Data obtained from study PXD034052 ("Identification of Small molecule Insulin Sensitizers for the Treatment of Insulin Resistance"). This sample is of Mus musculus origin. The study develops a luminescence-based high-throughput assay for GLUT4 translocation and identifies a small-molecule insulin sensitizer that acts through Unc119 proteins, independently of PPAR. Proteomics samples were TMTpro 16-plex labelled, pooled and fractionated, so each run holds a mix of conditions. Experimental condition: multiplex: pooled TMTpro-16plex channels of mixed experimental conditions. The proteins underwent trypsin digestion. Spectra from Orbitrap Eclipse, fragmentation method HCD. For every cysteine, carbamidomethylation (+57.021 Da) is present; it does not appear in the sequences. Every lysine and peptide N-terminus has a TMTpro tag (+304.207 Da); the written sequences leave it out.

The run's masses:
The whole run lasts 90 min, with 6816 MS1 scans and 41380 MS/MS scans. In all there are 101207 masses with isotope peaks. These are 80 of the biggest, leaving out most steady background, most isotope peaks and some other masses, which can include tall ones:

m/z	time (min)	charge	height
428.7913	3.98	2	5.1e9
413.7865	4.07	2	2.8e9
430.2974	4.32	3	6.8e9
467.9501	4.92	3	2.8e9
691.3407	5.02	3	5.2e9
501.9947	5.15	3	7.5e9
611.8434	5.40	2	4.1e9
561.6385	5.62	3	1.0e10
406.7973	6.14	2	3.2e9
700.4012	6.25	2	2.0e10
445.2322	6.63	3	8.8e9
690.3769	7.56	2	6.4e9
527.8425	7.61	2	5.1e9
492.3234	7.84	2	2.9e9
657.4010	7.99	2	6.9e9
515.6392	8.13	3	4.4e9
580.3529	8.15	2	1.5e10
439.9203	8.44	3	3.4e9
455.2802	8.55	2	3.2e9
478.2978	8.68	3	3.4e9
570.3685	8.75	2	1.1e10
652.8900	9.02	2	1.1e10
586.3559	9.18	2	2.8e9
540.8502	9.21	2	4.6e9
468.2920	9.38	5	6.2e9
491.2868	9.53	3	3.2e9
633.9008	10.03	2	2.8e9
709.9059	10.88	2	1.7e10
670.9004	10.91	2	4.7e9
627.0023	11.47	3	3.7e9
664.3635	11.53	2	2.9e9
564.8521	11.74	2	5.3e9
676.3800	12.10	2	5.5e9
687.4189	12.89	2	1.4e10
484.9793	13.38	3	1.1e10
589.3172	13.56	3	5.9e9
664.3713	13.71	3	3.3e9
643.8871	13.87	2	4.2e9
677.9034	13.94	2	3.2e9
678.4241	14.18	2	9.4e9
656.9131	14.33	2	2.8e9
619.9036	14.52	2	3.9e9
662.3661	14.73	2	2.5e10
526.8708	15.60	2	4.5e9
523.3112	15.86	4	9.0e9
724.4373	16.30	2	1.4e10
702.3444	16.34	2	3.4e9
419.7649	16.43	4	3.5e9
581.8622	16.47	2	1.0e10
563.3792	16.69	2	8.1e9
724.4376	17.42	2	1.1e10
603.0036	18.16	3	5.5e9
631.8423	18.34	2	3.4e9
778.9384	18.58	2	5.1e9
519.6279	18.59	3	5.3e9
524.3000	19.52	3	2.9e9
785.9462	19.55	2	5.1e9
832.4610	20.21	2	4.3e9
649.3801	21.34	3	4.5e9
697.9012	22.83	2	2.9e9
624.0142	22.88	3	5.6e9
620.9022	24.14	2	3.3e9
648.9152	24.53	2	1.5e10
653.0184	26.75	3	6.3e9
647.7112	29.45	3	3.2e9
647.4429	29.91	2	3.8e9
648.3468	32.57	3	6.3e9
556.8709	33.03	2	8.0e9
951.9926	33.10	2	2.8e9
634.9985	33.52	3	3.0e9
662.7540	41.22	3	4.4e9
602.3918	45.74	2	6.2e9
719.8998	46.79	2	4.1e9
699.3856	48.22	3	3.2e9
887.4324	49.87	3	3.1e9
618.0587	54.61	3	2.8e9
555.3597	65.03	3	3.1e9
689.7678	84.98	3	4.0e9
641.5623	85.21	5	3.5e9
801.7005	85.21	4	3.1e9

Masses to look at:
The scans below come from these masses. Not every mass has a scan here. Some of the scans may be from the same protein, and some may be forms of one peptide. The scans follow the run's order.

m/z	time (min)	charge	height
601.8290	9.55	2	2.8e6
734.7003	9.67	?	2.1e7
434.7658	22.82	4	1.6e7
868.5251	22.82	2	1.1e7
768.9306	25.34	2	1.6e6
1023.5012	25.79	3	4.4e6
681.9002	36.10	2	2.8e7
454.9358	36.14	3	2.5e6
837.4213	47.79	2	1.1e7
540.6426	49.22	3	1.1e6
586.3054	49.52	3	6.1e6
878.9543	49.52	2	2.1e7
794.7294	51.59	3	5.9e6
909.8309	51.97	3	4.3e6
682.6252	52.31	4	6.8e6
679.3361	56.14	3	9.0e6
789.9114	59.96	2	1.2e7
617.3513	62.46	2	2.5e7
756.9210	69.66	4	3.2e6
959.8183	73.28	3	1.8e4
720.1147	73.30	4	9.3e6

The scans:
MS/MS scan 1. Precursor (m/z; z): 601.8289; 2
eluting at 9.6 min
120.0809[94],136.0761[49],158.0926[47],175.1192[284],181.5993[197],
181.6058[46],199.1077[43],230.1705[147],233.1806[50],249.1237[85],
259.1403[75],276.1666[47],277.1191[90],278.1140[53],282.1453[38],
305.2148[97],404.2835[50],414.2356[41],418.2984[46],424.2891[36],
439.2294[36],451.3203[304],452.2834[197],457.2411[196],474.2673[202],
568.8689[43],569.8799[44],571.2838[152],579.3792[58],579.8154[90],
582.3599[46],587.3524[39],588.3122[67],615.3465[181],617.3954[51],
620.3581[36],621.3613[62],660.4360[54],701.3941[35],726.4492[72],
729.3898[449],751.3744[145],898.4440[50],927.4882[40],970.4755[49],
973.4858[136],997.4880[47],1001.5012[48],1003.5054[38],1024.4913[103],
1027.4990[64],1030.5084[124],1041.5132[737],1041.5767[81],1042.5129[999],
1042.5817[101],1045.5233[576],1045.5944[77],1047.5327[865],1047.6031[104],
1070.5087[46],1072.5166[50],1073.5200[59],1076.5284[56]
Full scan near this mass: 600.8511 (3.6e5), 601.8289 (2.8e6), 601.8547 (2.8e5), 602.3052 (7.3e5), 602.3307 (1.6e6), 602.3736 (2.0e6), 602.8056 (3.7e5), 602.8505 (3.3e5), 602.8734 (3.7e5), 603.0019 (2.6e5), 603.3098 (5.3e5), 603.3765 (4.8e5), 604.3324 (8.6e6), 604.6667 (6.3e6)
Interpreted peaks:
| m/z | ion |
|---|---|
| 175.1192 | y1 |
| 276.1666 | y2 |
| 474.2673 | y4 |
| 588.3122 | y5 |
| 751.3744 | y6 |
| 452.2834 | b1 |
| 615.3465 | b2 |
| 729.3898 | b3 |
| 927.4882 | b5 |
| 158.0926 | y1-NH3 |
| 259.1403 | y2-NH3 |
| 457.2411 | y4-NH3 |
| 571.2838 | y5-NH3 |
| 424.2891 | a1 |
| 587.3524 | a2 |
| 701.3941 | a3 |
| 120.0809 | immonium F |
| 136.0761 | immonium Y |
| 305.2148 | tag ion |
ID: FYNPTTR - high

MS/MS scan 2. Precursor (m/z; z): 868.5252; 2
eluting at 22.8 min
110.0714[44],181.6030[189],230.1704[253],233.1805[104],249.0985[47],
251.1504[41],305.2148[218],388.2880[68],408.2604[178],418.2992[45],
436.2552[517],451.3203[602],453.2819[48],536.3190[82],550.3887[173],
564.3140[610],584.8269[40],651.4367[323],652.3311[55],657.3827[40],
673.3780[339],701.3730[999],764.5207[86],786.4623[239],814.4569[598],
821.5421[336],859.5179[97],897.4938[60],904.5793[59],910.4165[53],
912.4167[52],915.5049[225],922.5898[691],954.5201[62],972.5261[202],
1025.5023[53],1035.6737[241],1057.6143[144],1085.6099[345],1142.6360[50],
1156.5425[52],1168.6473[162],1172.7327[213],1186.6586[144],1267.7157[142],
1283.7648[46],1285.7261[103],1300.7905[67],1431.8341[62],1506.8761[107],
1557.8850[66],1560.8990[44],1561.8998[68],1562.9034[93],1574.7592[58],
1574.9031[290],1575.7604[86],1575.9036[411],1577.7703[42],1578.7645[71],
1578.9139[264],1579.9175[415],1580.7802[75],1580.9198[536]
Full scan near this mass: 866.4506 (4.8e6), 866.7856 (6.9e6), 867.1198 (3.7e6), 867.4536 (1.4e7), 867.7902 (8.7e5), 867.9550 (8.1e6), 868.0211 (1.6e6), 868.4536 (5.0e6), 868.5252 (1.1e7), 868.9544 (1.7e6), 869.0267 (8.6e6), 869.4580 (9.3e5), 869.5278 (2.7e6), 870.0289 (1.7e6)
Interpreted peaks:
| m/z | ion |
|---|---|
| 451.3203 | y1 |
| 550.3887 | y2 |
| 651.4367 | y3 |
| 764.5207 | y4 |
| 821.5421 | y5 |
| 922.5898 | y6 |
| 1035.6737 | y7 |
| 1172.7327 | y8 |
| 1300.7905 | y9 |
| 436.2552 | b1 |
| 564.3140 | b2 |
| 701.3730 | b3 |
| 814.4569 | b4 |
| 915.5049 | b5 |
| 972.5261 | b6 |
| 1085.6099 | b7 |
| 1186.6586 | b8 |
| 1285.7261 | b9 |
| 904.5793 | y6-H2O |
| 453.2819 | y6-NH3^2+ |
| 1283.7648 | y9-NH3 |
| 897.4938 | b5-H2O |
| 954.5201 | b6-H2O |
| 1168.6473 | b8-H2O |
| 584.8269 | b8-H2O^2+ |
| 1267.7157 | b9-H2O |
| 408.2604 | a1 |
| 536.3190 | a2 |
| 673.3780 | a3 |
| 786.4623 | a4 |
| 1057.6143 | a7 |
| 859.5179 | precursor-H2O^2+ |
| 251.1504 | int HI |
| 110.0714 | immonium H |
| 305.2148 | tag ion |
ID: MQHITGLTVK - high

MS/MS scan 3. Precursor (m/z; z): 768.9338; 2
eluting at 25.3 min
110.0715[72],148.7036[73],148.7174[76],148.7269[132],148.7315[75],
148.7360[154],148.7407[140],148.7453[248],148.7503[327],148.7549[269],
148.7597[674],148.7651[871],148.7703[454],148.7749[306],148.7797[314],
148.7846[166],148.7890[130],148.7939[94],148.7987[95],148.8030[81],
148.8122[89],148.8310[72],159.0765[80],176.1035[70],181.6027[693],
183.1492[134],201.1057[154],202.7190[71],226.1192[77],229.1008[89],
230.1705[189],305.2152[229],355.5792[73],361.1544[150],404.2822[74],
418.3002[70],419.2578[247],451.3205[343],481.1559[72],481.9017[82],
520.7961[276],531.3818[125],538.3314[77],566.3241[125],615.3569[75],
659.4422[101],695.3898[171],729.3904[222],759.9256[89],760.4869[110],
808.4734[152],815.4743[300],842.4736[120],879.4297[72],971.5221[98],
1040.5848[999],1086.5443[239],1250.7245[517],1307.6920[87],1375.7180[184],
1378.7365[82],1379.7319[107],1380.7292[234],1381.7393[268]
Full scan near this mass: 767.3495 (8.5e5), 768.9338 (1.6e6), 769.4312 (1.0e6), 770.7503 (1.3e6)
Interpreted peaks:
| m/z | ion |
|---|---|
| 451.3205 | y1 |
| 695.3898 | y3 |
| 808.4734 | y4 |
| 419.2578 | b1 |
| 566.3241 | b2 |
| 729.3904 | b3 |
| 842.4736 | b4 |
| 971.5221 | b5 |
| 1086.5443 | b6 |
| 538.3314 | a2 |
| 759.9256 | precursor-H2O^2+ |
| 305.2152 | tag ion |
ID: NFYLEDK - fairly high

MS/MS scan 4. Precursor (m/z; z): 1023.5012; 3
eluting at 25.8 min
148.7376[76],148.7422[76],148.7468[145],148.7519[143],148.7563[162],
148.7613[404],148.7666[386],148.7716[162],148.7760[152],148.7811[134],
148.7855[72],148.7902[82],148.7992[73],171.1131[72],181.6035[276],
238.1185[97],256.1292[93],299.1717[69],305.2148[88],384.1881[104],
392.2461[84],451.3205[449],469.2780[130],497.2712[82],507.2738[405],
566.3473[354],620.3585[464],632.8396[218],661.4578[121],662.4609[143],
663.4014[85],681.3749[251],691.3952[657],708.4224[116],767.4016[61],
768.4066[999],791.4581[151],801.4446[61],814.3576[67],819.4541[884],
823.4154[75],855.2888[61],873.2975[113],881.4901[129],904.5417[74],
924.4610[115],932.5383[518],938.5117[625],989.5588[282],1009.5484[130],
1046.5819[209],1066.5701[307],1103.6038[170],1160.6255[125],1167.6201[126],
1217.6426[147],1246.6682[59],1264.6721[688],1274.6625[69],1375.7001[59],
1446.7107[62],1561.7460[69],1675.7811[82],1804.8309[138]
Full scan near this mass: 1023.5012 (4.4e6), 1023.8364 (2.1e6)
Interpreted peaks:
| m/z | ion |
|---|---|
| 451.3205 | y1 |
| 566.3473 | y2 |
| 681.3749 | y3 |
| 768.4066 | y4 |
| 881.4901 | y5 |
| 938.5117 | y6 |
| 1009.5484 | y7 |
| 1066.5701 | y8 |
| 1167.6201 | y9 |
| 1264.6721 | y10 |
| 632.8396 | y10^2+ |
| 392.2461 | b1 |
| 507.2738 | b2 |
| 620.3585 | b3 |
| 691.3952 | b4 |
| 819.4541 | b5 |
| 932.5383 | b6 |
| 989.5588 | b7 |
| 1046.5819 | b8 |
| 1103.6038 | b9 |
| 1160.6255 | b10 |
| 1217.6426 | b11 |
| 1274.6625 | b12 |
| 1446.7107 | b14 |
| 1561.7460 | b15 |
| 1675.7811 | b16 |
| 1804.8309 | b17 |
| 1246.6682 | y10-H2O |
| 1375.7001 | y11-H2O |
| 801.4446 | b5-H2O |
| 663.4014 | a4 |
| 791.4581 | a5 |
| 904.5417 | a6 |
| 171.1131 | int LG |
| 238.1185 | int PTG-H2O |
| 256.1292 | int PTG |
| 299.1717 | int QLG |
| 384.1881 | int PTGAG |
| 497.2712 | int PTGAGI |
| 305.2148 | tag ion |
ID: SDLAQLGGGGGGGDDNEPTGAGISDDK - high

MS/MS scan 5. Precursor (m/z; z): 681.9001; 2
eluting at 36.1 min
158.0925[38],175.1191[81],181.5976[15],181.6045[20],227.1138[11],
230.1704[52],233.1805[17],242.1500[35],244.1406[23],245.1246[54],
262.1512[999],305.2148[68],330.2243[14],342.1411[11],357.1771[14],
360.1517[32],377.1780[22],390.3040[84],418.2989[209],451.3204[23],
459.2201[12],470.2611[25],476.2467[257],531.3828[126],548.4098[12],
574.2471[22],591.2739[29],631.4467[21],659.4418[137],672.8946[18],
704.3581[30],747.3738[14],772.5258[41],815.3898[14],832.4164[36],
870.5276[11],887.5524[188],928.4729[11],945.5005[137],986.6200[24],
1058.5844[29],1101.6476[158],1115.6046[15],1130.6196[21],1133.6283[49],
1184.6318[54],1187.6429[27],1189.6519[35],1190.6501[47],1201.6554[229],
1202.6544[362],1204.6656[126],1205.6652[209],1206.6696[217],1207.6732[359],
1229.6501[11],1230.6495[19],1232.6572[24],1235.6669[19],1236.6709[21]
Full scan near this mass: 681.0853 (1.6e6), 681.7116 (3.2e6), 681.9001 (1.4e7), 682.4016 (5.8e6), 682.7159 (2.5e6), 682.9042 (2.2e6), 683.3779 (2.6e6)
Interpreted peaks:
| m/z | ion |
|---|---|
| 175.1191 | y1 |
| 262.1512 | y2 |
| 377.1780 | y3 |
| 476.2467 | y4 |
| 591.2739 | y5 |
| 704.3581 | y6 |
| 832.4164 | y7 |
| 945.5005 | y8 |
| 418.2989 | b1 |
| 531.3828 | b2 |
| 659.4418 | b3 |
| 772.5258 | b4 |
| 887.5524 | b5 |
| 986.6200 | b6 |
| 1101.6476 | b7 |
| 158.0925 | y1-NH3 |
| 244.1406 | y2-H2O |
| 245.1246 | y2-NH3 |
| 360.1517 | y3-NH3 |
| 459.2201 | y4-NH3 |
| 574.2471 | y5-NH3 |
| 815.3898 | y7-NH3 |
| 928.4729 | y8-NH3 |
| 870.5276 | b5-NH3 |
| 390.3040 | a1 |
| 631.4467 | a3 |
| 672.8946 | precursor-H2O^2+ |
| 242.1500 | int LQ |
| 357.1771 | int QLD |
| 470.2611 | int LQLD |
| 305.2148 | tag ion |
ID: ILQLDVDSR - high

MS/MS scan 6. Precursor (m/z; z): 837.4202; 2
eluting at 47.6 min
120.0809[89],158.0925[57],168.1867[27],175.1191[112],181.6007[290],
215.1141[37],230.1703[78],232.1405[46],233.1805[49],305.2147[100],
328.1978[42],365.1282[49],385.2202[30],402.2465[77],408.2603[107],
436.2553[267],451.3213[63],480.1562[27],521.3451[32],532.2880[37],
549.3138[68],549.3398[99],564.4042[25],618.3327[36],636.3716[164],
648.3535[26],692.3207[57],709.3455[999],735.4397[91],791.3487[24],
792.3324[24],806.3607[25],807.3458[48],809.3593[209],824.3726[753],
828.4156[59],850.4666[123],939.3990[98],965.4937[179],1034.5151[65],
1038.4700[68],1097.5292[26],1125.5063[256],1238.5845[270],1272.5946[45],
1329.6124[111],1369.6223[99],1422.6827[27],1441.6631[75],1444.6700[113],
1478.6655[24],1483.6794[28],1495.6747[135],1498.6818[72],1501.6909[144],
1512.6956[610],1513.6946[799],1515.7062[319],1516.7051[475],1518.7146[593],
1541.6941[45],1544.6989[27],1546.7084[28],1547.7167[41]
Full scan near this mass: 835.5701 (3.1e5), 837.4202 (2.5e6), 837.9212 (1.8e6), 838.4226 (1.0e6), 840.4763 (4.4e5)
Interpreted peaks:
| m/z | ion |
|---|---|
| 175.1191 | y1 |
| 232.1405 | y2 |
| 402.2465 | y4 |
| 549.3138 | y5 |
| 709.3455 | y6 |
| 824.3726 | y7 |
| 939.3990 | y8 |
| 1038.4700 | y9 |
| 1238.5845 | y11 |
| 436.2553 | b1 |
| 549.3398 | b2 |
| 636.3716 | b3 |
| 735.4397 | b4 |
| 850.4666 | b5 |
| 965.4937 | b6 |
| 1272.5946 | b8 |
| 1329.6124 | b9 |
| 158.0925 | y1-NH3 |
| 215.1141 | y2-NH3 |
| 328.1978 | y3-NH3 |
| 385.2202 | y4-NH3 |
| 532.2880 | y5-NH3 |
| 692.3207 | y6-NH3 |
| 806.3607 | y7-H2O |
| 807.3458 | y7-NH3 |
| 408.2603 | a1 |
| 521.3451 | a2 |
| 828.4156 | precursor-H2O^2+ |
| 365.1282 | int CFG |
| 480.1562 | int DCFG |
| 120.0809 | immonium F |
| 305.2147 | tag ion |
ID: MLSVDDCFGLGR - high

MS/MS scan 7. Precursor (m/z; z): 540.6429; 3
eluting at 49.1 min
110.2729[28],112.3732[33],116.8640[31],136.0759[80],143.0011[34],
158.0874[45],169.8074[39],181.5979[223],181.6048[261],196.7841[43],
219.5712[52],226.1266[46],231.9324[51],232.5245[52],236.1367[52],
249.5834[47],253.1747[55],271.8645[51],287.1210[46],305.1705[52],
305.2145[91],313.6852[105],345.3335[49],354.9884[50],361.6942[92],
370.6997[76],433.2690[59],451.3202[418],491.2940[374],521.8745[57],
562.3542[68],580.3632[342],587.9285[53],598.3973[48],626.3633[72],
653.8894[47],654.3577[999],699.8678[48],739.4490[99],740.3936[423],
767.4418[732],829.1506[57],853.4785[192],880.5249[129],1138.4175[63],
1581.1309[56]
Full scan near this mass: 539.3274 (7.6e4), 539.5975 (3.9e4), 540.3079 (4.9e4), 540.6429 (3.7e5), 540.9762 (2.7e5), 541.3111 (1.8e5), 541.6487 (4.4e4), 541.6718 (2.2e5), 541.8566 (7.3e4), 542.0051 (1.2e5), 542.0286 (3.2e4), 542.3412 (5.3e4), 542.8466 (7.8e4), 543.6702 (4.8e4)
Interpreted peaks:
| m/z | ion |
|---|---|
| 451.3202 | y1 |
| 580.3632 | y2 |
| 740.3936 | y3 |
| 370.6997 | y3^2+ |
| 853.4785 | y4 |
| 491.2940 | b1 |
| 654.3577 | b2 |
| 767.4418 | b3 |
| 880.5249 | b4 |
| 562.3542 | y2-H2O |
| 361.6942 | y3-H2O^2+ |
| 626.3633 | a2 |
| 739.4490 | a3 |
| 136.0759 | immonium Y |
| 305.2145 | tag ion |
ID: WYILCEK - fairly high

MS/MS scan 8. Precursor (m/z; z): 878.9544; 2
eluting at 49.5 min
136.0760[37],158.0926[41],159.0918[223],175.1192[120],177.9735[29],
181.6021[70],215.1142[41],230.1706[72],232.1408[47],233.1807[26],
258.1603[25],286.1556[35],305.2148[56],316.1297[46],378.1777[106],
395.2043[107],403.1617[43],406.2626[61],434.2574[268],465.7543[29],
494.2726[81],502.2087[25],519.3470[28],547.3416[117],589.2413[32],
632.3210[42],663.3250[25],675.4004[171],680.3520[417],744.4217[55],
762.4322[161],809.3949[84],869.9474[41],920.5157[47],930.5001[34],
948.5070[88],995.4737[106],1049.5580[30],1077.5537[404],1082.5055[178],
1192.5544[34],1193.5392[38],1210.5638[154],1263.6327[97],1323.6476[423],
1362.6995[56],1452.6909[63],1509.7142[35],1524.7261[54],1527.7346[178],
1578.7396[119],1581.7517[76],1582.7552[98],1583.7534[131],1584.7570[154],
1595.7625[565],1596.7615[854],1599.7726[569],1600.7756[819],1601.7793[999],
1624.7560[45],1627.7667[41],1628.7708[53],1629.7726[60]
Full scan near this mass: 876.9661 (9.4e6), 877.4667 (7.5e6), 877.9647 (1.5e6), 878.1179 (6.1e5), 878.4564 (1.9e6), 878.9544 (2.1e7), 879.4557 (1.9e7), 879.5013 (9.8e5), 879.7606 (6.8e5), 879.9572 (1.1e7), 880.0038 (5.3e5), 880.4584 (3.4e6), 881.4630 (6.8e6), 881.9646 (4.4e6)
Interpreted peaks:
| m/z | ion |
|---|---|
| 175.1192 | y1 |
| 232.1408 | y2 |
| 395.2043 | y3 |
| 494.2726 | y4 |
| 680.3520 | y5 |
| 809.3949 | y6 |
| 995.4737 | y7 |
| 1082.5055 | y8 |
| 1210.5638 | y9 |
| 1323.6476 | y10 |
| 434.2574 | b1 |
| 547.3416 | b2 |
| 675.4004 | b3 |
| 762.4322 | b4 |
| 948.5070 | b5 |
| 1077.5537 | b6 |
| 1263.6327 | b7 |
| 1362.6995 | b8 |
| 158.0926 | y1-NH3 |
| 215.1142 | y2-NH3 |
| 378.1777 | y3-NH3 |
| 663.3250 | y5-NH3 |
| 1192.5544 | y9-H2O |
| 1193.5392 | y9-NH3 |
| 744.4217 | b4-H2O |
| 930.5001 | b5-H2O |
| 406.2626 | a1 |
| 519.3470 | a2 |
| 920.5157 | a5 |
| 1049.5580 | a6 |
| 869.9474 | precursor-H2O^2+ |
| 258.1603 | int WV-CO |
| 286.1556 | int WV |
| 316.1297 | int WE |
| 403.1617 | int SWE |
| 502.2087 | int WEW |
| 589.2413 | int SWEW |
| 136.0760 | immonium Y |
| 159.0918 | immonium W |
| 305.2148 | tag ion |
ID: ELQSWEWVYGR - high

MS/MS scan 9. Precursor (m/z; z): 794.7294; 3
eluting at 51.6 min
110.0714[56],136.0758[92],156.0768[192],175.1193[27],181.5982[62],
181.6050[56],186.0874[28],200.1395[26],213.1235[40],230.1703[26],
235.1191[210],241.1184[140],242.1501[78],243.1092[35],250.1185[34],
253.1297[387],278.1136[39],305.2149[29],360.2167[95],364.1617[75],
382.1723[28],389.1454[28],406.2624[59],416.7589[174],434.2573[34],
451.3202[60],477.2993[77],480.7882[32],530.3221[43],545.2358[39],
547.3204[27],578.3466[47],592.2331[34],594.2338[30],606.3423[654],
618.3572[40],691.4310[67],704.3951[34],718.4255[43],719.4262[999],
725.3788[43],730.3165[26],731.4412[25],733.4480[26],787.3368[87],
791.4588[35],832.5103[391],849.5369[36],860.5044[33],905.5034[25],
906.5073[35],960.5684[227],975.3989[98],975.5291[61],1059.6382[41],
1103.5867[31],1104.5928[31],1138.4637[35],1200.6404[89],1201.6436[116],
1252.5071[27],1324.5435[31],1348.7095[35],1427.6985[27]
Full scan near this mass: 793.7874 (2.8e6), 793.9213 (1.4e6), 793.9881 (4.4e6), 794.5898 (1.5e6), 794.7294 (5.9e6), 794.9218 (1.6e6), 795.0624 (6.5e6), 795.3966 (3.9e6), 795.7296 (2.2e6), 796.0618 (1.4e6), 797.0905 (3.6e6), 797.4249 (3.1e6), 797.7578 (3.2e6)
Interpreted peaks:
| m/z | ion |
|---|---|
| 156.0768 | y1 |
| 253.1297 | y2 |
| 382.1723 | y3 |
| 545.2358 | y4 |
| 730.3165 | y6 |
| 787.3368 | y7 |
| 975.3989 | y9 |
| 1138.4637 | y10 |
| 1252.5071 | y11 |
| 406.2624 | b1 |
| 477.2993 | b2 |
| 606.3423 | b3 |
| 719.4262 | b4 |
| 832.5103 | b5 |
| 960.5684 | b6 |
| 1059.6382 | b7 |
| 235.1191 | y2-H2O |
| 364.1617 | y3-H2O |
| 578.3466 | a3 |
| 691.4310 | a4 |
| 186.0874 | int AN |
| 242.1501 | int LQ |
| 243.1092 | int GGQ |
| 250.1185 | int NY-CO |
| 278.1136 | int NY |
| 110.0714 | immonium H |
| 136.0758 | immonium Y |
| 305.2149 | tag ion |
ID: TAELLQVANYGMGGQYEPH - high

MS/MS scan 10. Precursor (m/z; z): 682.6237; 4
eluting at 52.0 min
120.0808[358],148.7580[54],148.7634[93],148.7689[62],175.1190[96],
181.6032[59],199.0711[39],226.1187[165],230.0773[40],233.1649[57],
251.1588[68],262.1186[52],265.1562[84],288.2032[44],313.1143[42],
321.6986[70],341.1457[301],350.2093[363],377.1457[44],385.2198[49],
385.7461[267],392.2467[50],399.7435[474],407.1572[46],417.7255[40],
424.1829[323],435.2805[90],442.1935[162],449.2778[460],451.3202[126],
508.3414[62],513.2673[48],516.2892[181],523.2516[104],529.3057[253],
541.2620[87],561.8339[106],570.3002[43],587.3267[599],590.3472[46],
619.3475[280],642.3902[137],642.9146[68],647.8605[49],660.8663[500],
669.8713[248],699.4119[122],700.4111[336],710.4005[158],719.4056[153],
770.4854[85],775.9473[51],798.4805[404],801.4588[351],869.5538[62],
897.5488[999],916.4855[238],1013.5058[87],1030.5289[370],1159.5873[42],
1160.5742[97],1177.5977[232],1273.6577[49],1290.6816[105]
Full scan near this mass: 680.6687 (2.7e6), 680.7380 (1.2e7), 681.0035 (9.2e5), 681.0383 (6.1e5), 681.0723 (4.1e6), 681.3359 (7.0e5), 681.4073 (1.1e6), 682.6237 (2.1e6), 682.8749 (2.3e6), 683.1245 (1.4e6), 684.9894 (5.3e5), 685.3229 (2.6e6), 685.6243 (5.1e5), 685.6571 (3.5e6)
Interpreted peaks:
| m/z | ion |
|---|---|
| 175.1190 | y1 |
| 288.2032 | y2 |
| 516.2892 | y4 |
| 587.3267 | y5 |
| 700.4111 | y6 |
| 801.4588 | y7 |
| 916.4855 | y8 |
| 1030.5289 | y9 |
| 1177.5977 | y10 |
| 1290.6816 | y11 |
| 392.2467 | b1 |
| 529.3057 | b2 |
| 265.1562 | b2^2+ |
| 642.3902 | b3 |
| 321.6986 | b3^2+ |
| 699.4119 | b4 |
| 350.2093 | b4^2+ |
| 798.4805 | b5 |
| 399.7435 | b5^2+ |
| 897.5488 | b6 |
| 449.2778 | b6^2+ |
| 561.8339 | b8^2+ |
| 619.3475 | b9^2+ |
| 669.8713 | b10^2+ |
| 719.4056 | b11^2+ |
| 775.9473 | b12^2+ |
| 385.2198 | y3-NH3 |
| 570.3002 | y5-NH3 |
| 1013.5058 | y9-NH3 |
| 1159.5873 | y10-H2O |
| 1160.5742 | y10-NH3 |
| 1273.6577 | y11-NH3 |
| 660.8663 | b10-H2O^2+ |
| 710.4005 | b11-H2O^2+ |
| 770.4854 | a5 |
| 869.5538 | a6 |
| 226.1187 | int PQ |
| 230.0773 | int ND |
| 262.1186 | int FN |
| 341.1457 | int PQD |
| 377.1457 | int FND |
| 442.1935 | int PQDT |
| 541.2620 | int PQDTV |
| 120.0808 | immonium F |
ID: SHIGVVPQDTVLFNDTIANNIR - high

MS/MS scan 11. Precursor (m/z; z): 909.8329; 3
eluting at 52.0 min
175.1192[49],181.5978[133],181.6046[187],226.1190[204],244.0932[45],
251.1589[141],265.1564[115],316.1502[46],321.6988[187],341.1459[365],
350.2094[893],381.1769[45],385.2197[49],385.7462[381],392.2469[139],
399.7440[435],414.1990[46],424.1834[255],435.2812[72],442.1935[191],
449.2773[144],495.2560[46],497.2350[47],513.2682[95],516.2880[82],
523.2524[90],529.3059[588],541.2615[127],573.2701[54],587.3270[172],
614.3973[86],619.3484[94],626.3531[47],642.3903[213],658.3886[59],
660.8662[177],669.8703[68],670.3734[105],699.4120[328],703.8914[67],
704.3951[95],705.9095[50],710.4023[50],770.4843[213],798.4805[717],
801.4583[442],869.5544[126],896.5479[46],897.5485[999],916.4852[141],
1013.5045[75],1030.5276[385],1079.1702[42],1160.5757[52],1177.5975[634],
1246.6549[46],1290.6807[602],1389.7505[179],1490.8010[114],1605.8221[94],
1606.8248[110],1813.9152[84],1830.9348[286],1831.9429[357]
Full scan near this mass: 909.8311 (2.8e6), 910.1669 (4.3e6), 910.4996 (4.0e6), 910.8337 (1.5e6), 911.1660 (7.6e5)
The same neutral mass as scan 10, at another charge and at about the same time. Shared peaks include that scan's y1, y4, y5, y7, y8, y9, y10 and y11.
Interpreted peaks:
| m/z | ion |
|---|---|
| 175.1192 | y1 |
| 516.2880 | y4 |
| 587.3270 | y5 |
| 801.4583 | y7 |
| 916.4852 | y8 |
| 1030.5276 | y9 |
| 1177.5975 | y10 |
| 1290.6807 | y11 |
| 1389.7505 | y12 |
| 1490.8010 | y13 |
| 1605.8221 | y14 |
| 1830.9348 | y16 |
| 392.2469 | b1 |
| 529.3059 | b2 |
| 265.1564 | b2^2+ |
| 642.3903 | b3 |
| 321.6988 | b3^2+ |
| 699.4120 | b4 |
| 350.2094 | b4^2+ |
| 798.4805 | b5 |
| 399.7440 | b5^2+ |
| 897.5485 | b6 |
| 449.2773 | b6^2+ |
| 619.3484 | b9^2+ |
| 669.8703 | b10^2+ |
| 385.2197 | y3-NH3 |
| 1013.5045 | y9-NH3 |
| 1160.5757 | y10-NH3 |
| 1813.9152 | y16-NH3 |
| 660.8662 | b10-H2O^2+ |
| 710.4023 | b11-H2O^2+ |
| 614.3973 | a3 |
| 770.4843 | a5 |
| 869.5544 | a6 |
| 226.1190 | int PQ |
| 244.0932 | int QD |
| 316.1502 | int DTV |
| 341.1459 | int PQD |
| 442.1935 | int PQDT |
| 541.2615 | int PQDTV |
| 670.3734 | b10^2+ isotope |
| 1606.8248 | y14 isotope |
| 1831.9429 | y16 isotope |
ID: SHIGVVPQDTVLFNDTIANNIR - high

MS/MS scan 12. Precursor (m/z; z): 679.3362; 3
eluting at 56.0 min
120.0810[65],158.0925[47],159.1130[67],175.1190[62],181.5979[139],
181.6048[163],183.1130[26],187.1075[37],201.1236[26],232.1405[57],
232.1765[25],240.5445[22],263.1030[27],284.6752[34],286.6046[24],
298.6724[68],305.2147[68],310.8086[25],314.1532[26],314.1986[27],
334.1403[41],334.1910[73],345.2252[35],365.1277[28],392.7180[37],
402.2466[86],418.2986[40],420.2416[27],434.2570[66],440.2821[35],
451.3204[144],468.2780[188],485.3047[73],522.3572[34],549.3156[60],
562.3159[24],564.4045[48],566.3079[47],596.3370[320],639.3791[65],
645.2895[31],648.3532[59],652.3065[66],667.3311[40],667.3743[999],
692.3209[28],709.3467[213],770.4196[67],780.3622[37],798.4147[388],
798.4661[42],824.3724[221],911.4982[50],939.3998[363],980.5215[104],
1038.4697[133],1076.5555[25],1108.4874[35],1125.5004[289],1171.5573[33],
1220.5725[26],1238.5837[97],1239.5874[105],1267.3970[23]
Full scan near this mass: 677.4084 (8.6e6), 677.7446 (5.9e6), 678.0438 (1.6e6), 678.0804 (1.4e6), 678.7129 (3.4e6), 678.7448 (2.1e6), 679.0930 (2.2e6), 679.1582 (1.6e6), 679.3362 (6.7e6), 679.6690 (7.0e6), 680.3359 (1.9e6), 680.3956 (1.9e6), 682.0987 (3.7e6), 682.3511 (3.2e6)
Relative to scan 6, this peptide measures about 362.16 Da heavier. Recurring here: scan 6's y2, y4, y5, y6, y7, y8, y9 and y11. Moved by the same mass: that scan's b1 to 798.4147 (b4 here), b2 to 911.4982 (b5 here).
Interpreted peaks:
| m/z | ion |
|---|---|
| 175.1190 | y1 |
| 232.1405 | y2 |
| 345.2252 | y3 |
| 402.2466 | y4 |
| 549.3156 | y5 |
| 709.3467 | y6 |
| 824.3724 | y7 |
| 939.3998 | y8 |
| 1038.4697 | y9 |
| 1125.5004 | y10 |
| 1238.5837 | y11 |
| 468.2780 | b1 |
| 596.3370 | b2 |
| 667.3743 | b3 |
| 798.4147 | b4 |
| 911.4982 | b5 |
| 158.0925 | y1-NH3 |
| 692.3209 | y6-NH3 |
| 1220.5725 | y11-H2O |
| 980.5215 | b6-H2O |
| 440.2821 | a1 |
| 639.3791 | a3 |
| 770.4196 | a4 |
| 159.1130 | int SV-CO |
| 183.1130 | int LS-H2O |
| 187.1075 | int SV |
| 201.1236 | int LS |
| 365.1277 | int CFG |
| 120.0810 | immonium F |
| 305.2147 | tag ion |
| 1239.5874 | y11 isotope |
ID: YQAMLSVDDCFGLGR - high

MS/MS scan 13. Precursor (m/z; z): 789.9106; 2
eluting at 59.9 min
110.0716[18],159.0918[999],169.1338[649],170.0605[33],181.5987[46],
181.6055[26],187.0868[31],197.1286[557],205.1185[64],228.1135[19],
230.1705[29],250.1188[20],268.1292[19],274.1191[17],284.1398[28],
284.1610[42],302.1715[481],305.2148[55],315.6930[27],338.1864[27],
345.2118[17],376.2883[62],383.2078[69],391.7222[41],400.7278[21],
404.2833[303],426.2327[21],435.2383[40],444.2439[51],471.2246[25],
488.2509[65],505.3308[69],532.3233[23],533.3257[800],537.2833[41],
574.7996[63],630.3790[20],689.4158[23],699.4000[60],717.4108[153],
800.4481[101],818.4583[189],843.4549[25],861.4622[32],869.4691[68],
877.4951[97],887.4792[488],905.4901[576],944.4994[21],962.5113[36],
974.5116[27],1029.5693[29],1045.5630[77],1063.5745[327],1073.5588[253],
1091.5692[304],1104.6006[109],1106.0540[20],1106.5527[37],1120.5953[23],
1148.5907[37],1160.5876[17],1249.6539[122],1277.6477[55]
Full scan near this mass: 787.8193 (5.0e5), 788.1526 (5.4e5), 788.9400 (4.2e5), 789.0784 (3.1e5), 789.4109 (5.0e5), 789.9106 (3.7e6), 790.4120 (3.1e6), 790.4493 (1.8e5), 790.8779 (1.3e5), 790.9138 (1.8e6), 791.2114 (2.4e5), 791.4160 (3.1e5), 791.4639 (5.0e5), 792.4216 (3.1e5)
Interpreted peaks:
| m/z | ion |
|---|---|
| 205.1185 | y2 |
| 302.1715 | y3 |
| 488.2509 | y4 |
| 404.2833 | b1 |
| 533.3257 | b2 |
| 630.3790 | b3 |
| 717.4108 | b4 |
| 818.4583 | b5 |
| 905.4901 | b6 |
| 1091.5692 | b7 |
| 1277.6477 | b8 |
| 284.1610 | y3-H2O |
| 699.4000 | b4-H2O |
| 800.4481 | b5-H2O |
| 887.4792 | b6-H2O |
| 1073.5588 | b7-H2O |
| 376.2883 | a1 |
| 505.3308 | a2 |
| 689.4158 | a4 |
| 877.4951 | a6 |
| 1063.5745 | a7 |
| 1249.6539 | a8 |
| 169.1338 | int PV-CO |
| 197.1286 | int PV |
| 274.1191 | int SW |
| 284.1398 | int WP |
| 383.2078 | int WPV |
| 159.0918 | immonium W |
| 305.2148 | tag ion |
ID: VEPSTSWWPVS - high

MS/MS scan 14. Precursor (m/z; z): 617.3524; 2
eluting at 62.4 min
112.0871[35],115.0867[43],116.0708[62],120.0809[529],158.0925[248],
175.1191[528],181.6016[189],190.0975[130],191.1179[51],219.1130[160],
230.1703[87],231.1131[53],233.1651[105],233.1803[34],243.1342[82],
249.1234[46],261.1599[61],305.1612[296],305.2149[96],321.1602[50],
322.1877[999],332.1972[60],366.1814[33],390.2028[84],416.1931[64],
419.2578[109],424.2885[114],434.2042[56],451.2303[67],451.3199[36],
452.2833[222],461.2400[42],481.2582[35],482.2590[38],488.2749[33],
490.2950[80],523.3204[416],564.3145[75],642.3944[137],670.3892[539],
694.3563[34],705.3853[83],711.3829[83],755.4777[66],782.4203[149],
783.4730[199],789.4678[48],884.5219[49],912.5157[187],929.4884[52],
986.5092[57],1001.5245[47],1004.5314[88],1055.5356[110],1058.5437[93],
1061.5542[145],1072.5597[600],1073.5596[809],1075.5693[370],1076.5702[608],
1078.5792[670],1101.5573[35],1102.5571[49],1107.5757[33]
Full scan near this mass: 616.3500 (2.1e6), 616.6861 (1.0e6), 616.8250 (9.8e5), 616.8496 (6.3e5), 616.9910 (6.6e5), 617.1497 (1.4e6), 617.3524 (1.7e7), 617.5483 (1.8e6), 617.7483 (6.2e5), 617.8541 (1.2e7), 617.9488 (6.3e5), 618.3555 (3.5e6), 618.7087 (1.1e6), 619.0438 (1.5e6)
Interpreted peaks:
| m/z | ion |
|---|---|
| 175.1191 | y1 |
| 322.1877 | y2 |
| 451.2303 | y3 |
| 564.3145 | y4 |
| 711.3829 | y5 |
| 782.4203 | y6 |
| 452.2833 | b1 |
| 523.3204 | b2 |
| 670.3892 | b3 |
| 783.4730 | b4 |
| 912.5157 | b5 |
| 158.0925 | y1-NH3 |
| 305.1612 | y2-NH3 |
| 434.2042 | y3-NH3 |
| 694.3563 | y5-NH3 |
| 424.2885 | a1 |
| 642.3944 | a3 |
| 755.4777 | a4 |
| 884.5219 | a5 |
| 191.1179 | int AF-CO |
| 219.1130 | int AF |
| 233.1651 | int FL-CO |
| 243.1342 | int LE |
| 261.1599 | int FL |
| 332.1972 | int AFL |
| 390.2028 | int FLE |
| 461.2400 | int AFLE |
| 112.0871 | immonium R-NH3 |
| 120.0809 | immonium F |
| 305.2149 | tag ion |
ID: FAFLEFR - high

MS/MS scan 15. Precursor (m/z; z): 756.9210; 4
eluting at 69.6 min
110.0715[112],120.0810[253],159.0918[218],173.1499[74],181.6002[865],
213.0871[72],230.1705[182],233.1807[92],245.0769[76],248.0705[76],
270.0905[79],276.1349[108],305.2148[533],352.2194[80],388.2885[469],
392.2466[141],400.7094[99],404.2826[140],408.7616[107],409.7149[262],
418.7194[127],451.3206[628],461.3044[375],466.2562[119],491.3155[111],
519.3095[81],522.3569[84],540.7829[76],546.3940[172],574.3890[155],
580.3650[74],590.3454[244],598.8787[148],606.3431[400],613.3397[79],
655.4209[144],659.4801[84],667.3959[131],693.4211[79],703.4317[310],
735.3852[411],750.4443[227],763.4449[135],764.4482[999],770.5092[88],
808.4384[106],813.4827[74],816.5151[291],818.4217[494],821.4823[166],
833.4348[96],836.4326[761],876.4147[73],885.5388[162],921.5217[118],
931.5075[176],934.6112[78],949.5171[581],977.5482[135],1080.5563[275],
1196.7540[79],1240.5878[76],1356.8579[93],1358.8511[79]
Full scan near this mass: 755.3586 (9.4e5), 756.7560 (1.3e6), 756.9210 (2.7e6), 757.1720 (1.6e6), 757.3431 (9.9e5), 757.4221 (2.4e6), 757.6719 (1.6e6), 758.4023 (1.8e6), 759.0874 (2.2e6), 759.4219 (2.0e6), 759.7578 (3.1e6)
Interpreted peaks:
| m/z | ion |
|---|---|
| 451.3206 | y1 |
| 580.3650 | y2 |
| 667.3959 | y3 |
| 764.4482 | y4 |
| 1196.7540 | y5 |
| 598.8787 | y5^2+ |
| 655.4209 | y6^2+ |
| 392.2466 | b1 |
| 491.3155 | b2 |
| 606.3431 | b3 |
| 735.3852 | b4 |
| 836.4326 | b5 |
| 949.5171 | b6 |
| 1080.5563 | b7 |
| 1240.5878 | b8 |
| 818.4217 | b5-H2O |
| 931.5075 | b6-H2O |
| 808.4384 | a5 |
| 921.5217 | a6 |
| 245.0769 | int DE |
| 248.0705 | int CS |
| 276.1349 | int FQ |
| 546.3940 | int LK |
| 659.4801 | int ILK |
| 120.0810 | immonium F |
| 305.2148 | tag ion |
ID: SVDETLMCSFQILKPSEK - high

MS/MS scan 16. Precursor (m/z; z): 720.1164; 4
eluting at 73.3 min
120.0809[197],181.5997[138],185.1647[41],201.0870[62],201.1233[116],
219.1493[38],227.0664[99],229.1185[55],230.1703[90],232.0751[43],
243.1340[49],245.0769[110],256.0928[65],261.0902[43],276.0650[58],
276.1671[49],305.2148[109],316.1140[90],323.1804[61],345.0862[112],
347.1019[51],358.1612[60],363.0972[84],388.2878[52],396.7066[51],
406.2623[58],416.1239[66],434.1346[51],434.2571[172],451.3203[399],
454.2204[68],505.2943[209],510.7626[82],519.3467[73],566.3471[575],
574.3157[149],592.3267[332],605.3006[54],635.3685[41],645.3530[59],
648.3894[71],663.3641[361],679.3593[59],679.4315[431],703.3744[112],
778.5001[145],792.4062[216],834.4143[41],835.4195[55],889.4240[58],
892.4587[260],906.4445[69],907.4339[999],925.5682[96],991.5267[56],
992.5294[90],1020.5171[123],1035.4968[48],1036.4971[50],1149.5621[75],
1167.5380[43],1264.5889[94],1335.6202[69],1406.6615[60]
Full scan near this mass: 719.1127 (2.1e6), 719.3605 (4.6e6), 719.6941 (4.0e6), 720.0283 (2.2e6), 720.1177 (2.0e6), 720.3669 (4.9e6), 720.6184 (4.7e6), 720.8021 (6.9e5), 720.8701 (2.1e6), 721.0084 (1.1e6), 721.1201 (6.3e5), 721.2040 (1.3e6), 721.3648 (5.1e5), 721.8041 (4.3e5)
Interpreted peaks:
| m/z | ion |
|---|---|
| 451.3203 | y1 |
| 566.3471 | y2 |
| 679.4315 | y3 |
| 778.5001 | y4 |
| 925.5682 | y5 |
| 434.2571 | b1 |
| 505.2943 | b2 |
| 592.3267 | b3 |
| 663.3641 | b4 |
| 792.4062 | b5 |
| 907.4339 | b6 |
| 1020.5171 | b7 |
| 1149.5621 | b8 |
| 1264.5889 | b9 |
| 1335.6202 | b10 |
| 1406.6615 | b11 |
| 574.3157 | b3-H2O |
| 645.3530 | b4-H2O |
| 889.4240 | b6-H2O |
| 406.2623 | a1 |
| 635.3685 | a4 |
| 992.5294 | a7 |
| 201.0870 | int AE |
| 201.1233 | int DL-CO |
| 227.0664 | int ED-H2O |
| 229.1185 | int DL |
| 232.0751 | int AC |
| 243.1340 | int LE |
| 245.0769 | int ED |
| 276.0650 | int CD |
| 316.1140 | int AED |
| 345.0862 | int CDS-H2O |
| 347.1019 | int ACD |
| 358.1612 | int EDL |
| 363.0972 | int CDS |
| 434.1346 | int ACDS |
| 120.0809 | immonium F |
| 305.2148 | tag ion |
ID: EASAEDLEDAACDSALFVIDK - high
Likely interfering peptide: TLEEDVMEAMGIQETR (3+, m/z 719.36): y2 276.1671, b2 519.3467, b3 648.3894, y6 703.3744, y7 834.4143, b5 892.4587, b6 991.5267

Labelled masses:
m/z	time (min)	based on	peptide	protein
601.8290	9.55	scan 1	FYNPTTR	Tcerg1 (or a close relative)
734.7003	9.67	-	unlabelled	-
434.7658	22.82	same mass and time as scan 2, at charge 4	MQHITGLTVK	P4ha2
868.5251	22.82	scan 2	MQHITGLTVK	P4ha2
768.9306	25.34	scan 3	NFYLEDK	Dnttip2
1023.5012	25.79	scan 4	SDLAQLGGGGGGGDDNEPTGAGISDDK	Dnttip2
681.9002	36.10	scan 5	ILQLDVDSR	Itga7
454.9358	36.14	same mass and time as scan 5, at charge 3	ILQLDVDSR	Itga7
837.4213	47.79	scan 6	MLSVDDCFGLGR	P4ha2
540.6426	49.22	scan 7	WYILCEK	Lipt1
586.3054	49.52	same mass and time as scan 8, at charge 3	ELQSWEWVYGR	Lipt1
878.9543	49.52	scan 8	ELQSWEWVYGR	Lipt1
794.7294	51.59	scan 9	TAELLQVANYGMGGQYEPH	P4ha2
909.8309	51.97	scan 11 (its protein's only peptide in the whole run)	SHIGVVPQDTVLFNDTIANNIR	Abcb6 (rests on one peptide)
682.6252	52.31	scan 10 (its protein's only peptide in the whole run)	SHIGVVPQDTVLFNDTIANNIR	Abcb6 (rests on one peptide)
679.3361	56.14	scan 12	YQAMLSVDDCFGLGR	P4ha2
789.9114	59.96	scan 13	VEPSTSWWPVS	Itga7
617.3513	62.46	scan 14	FAFLEFR	U2af2
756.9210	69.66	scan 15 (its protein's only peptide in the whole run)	SVDETLMCSFQILKPSEK	Ppp1cb (rests on one peptide)
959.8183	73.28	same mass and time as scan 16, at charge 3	EASAEDLEDAACDSALFVIDK	Dnttip2
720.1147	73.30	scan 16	EASAEDLEDAACDSALFVIDK	Dnttip2

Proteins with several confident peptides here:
- Scans 2, 6, 9 and 12: 4 peptides of Prolyl 4-hydroxylase subunit alpha-2 (P4ha2, Q60716). These scans cover residues 162-176 and 404-432 of its 537 residues.
- Scans 3, 4 and 16: 3 peptides of Deoxynucleotidyltransferase terminal-interacting protein 2 (Dnttip2, Q8R2M2). These scans cover residues 386-412, 474-494 and 503-509 of its 758 residues.
- Scans 5 and 13: 2 peptides of Integrin alpha-7 (Itga7, Q61738). These scans cover residues 945-953 and 972-982 of its 1179 residues.
- Scans 7 and 8: 2 peptides of Lipoyl amidotransferase LIPT1, mitochondrial (Lipt1, Q8VCM4). These scans cover residues 265-275 and 362-368 of its 373 residues.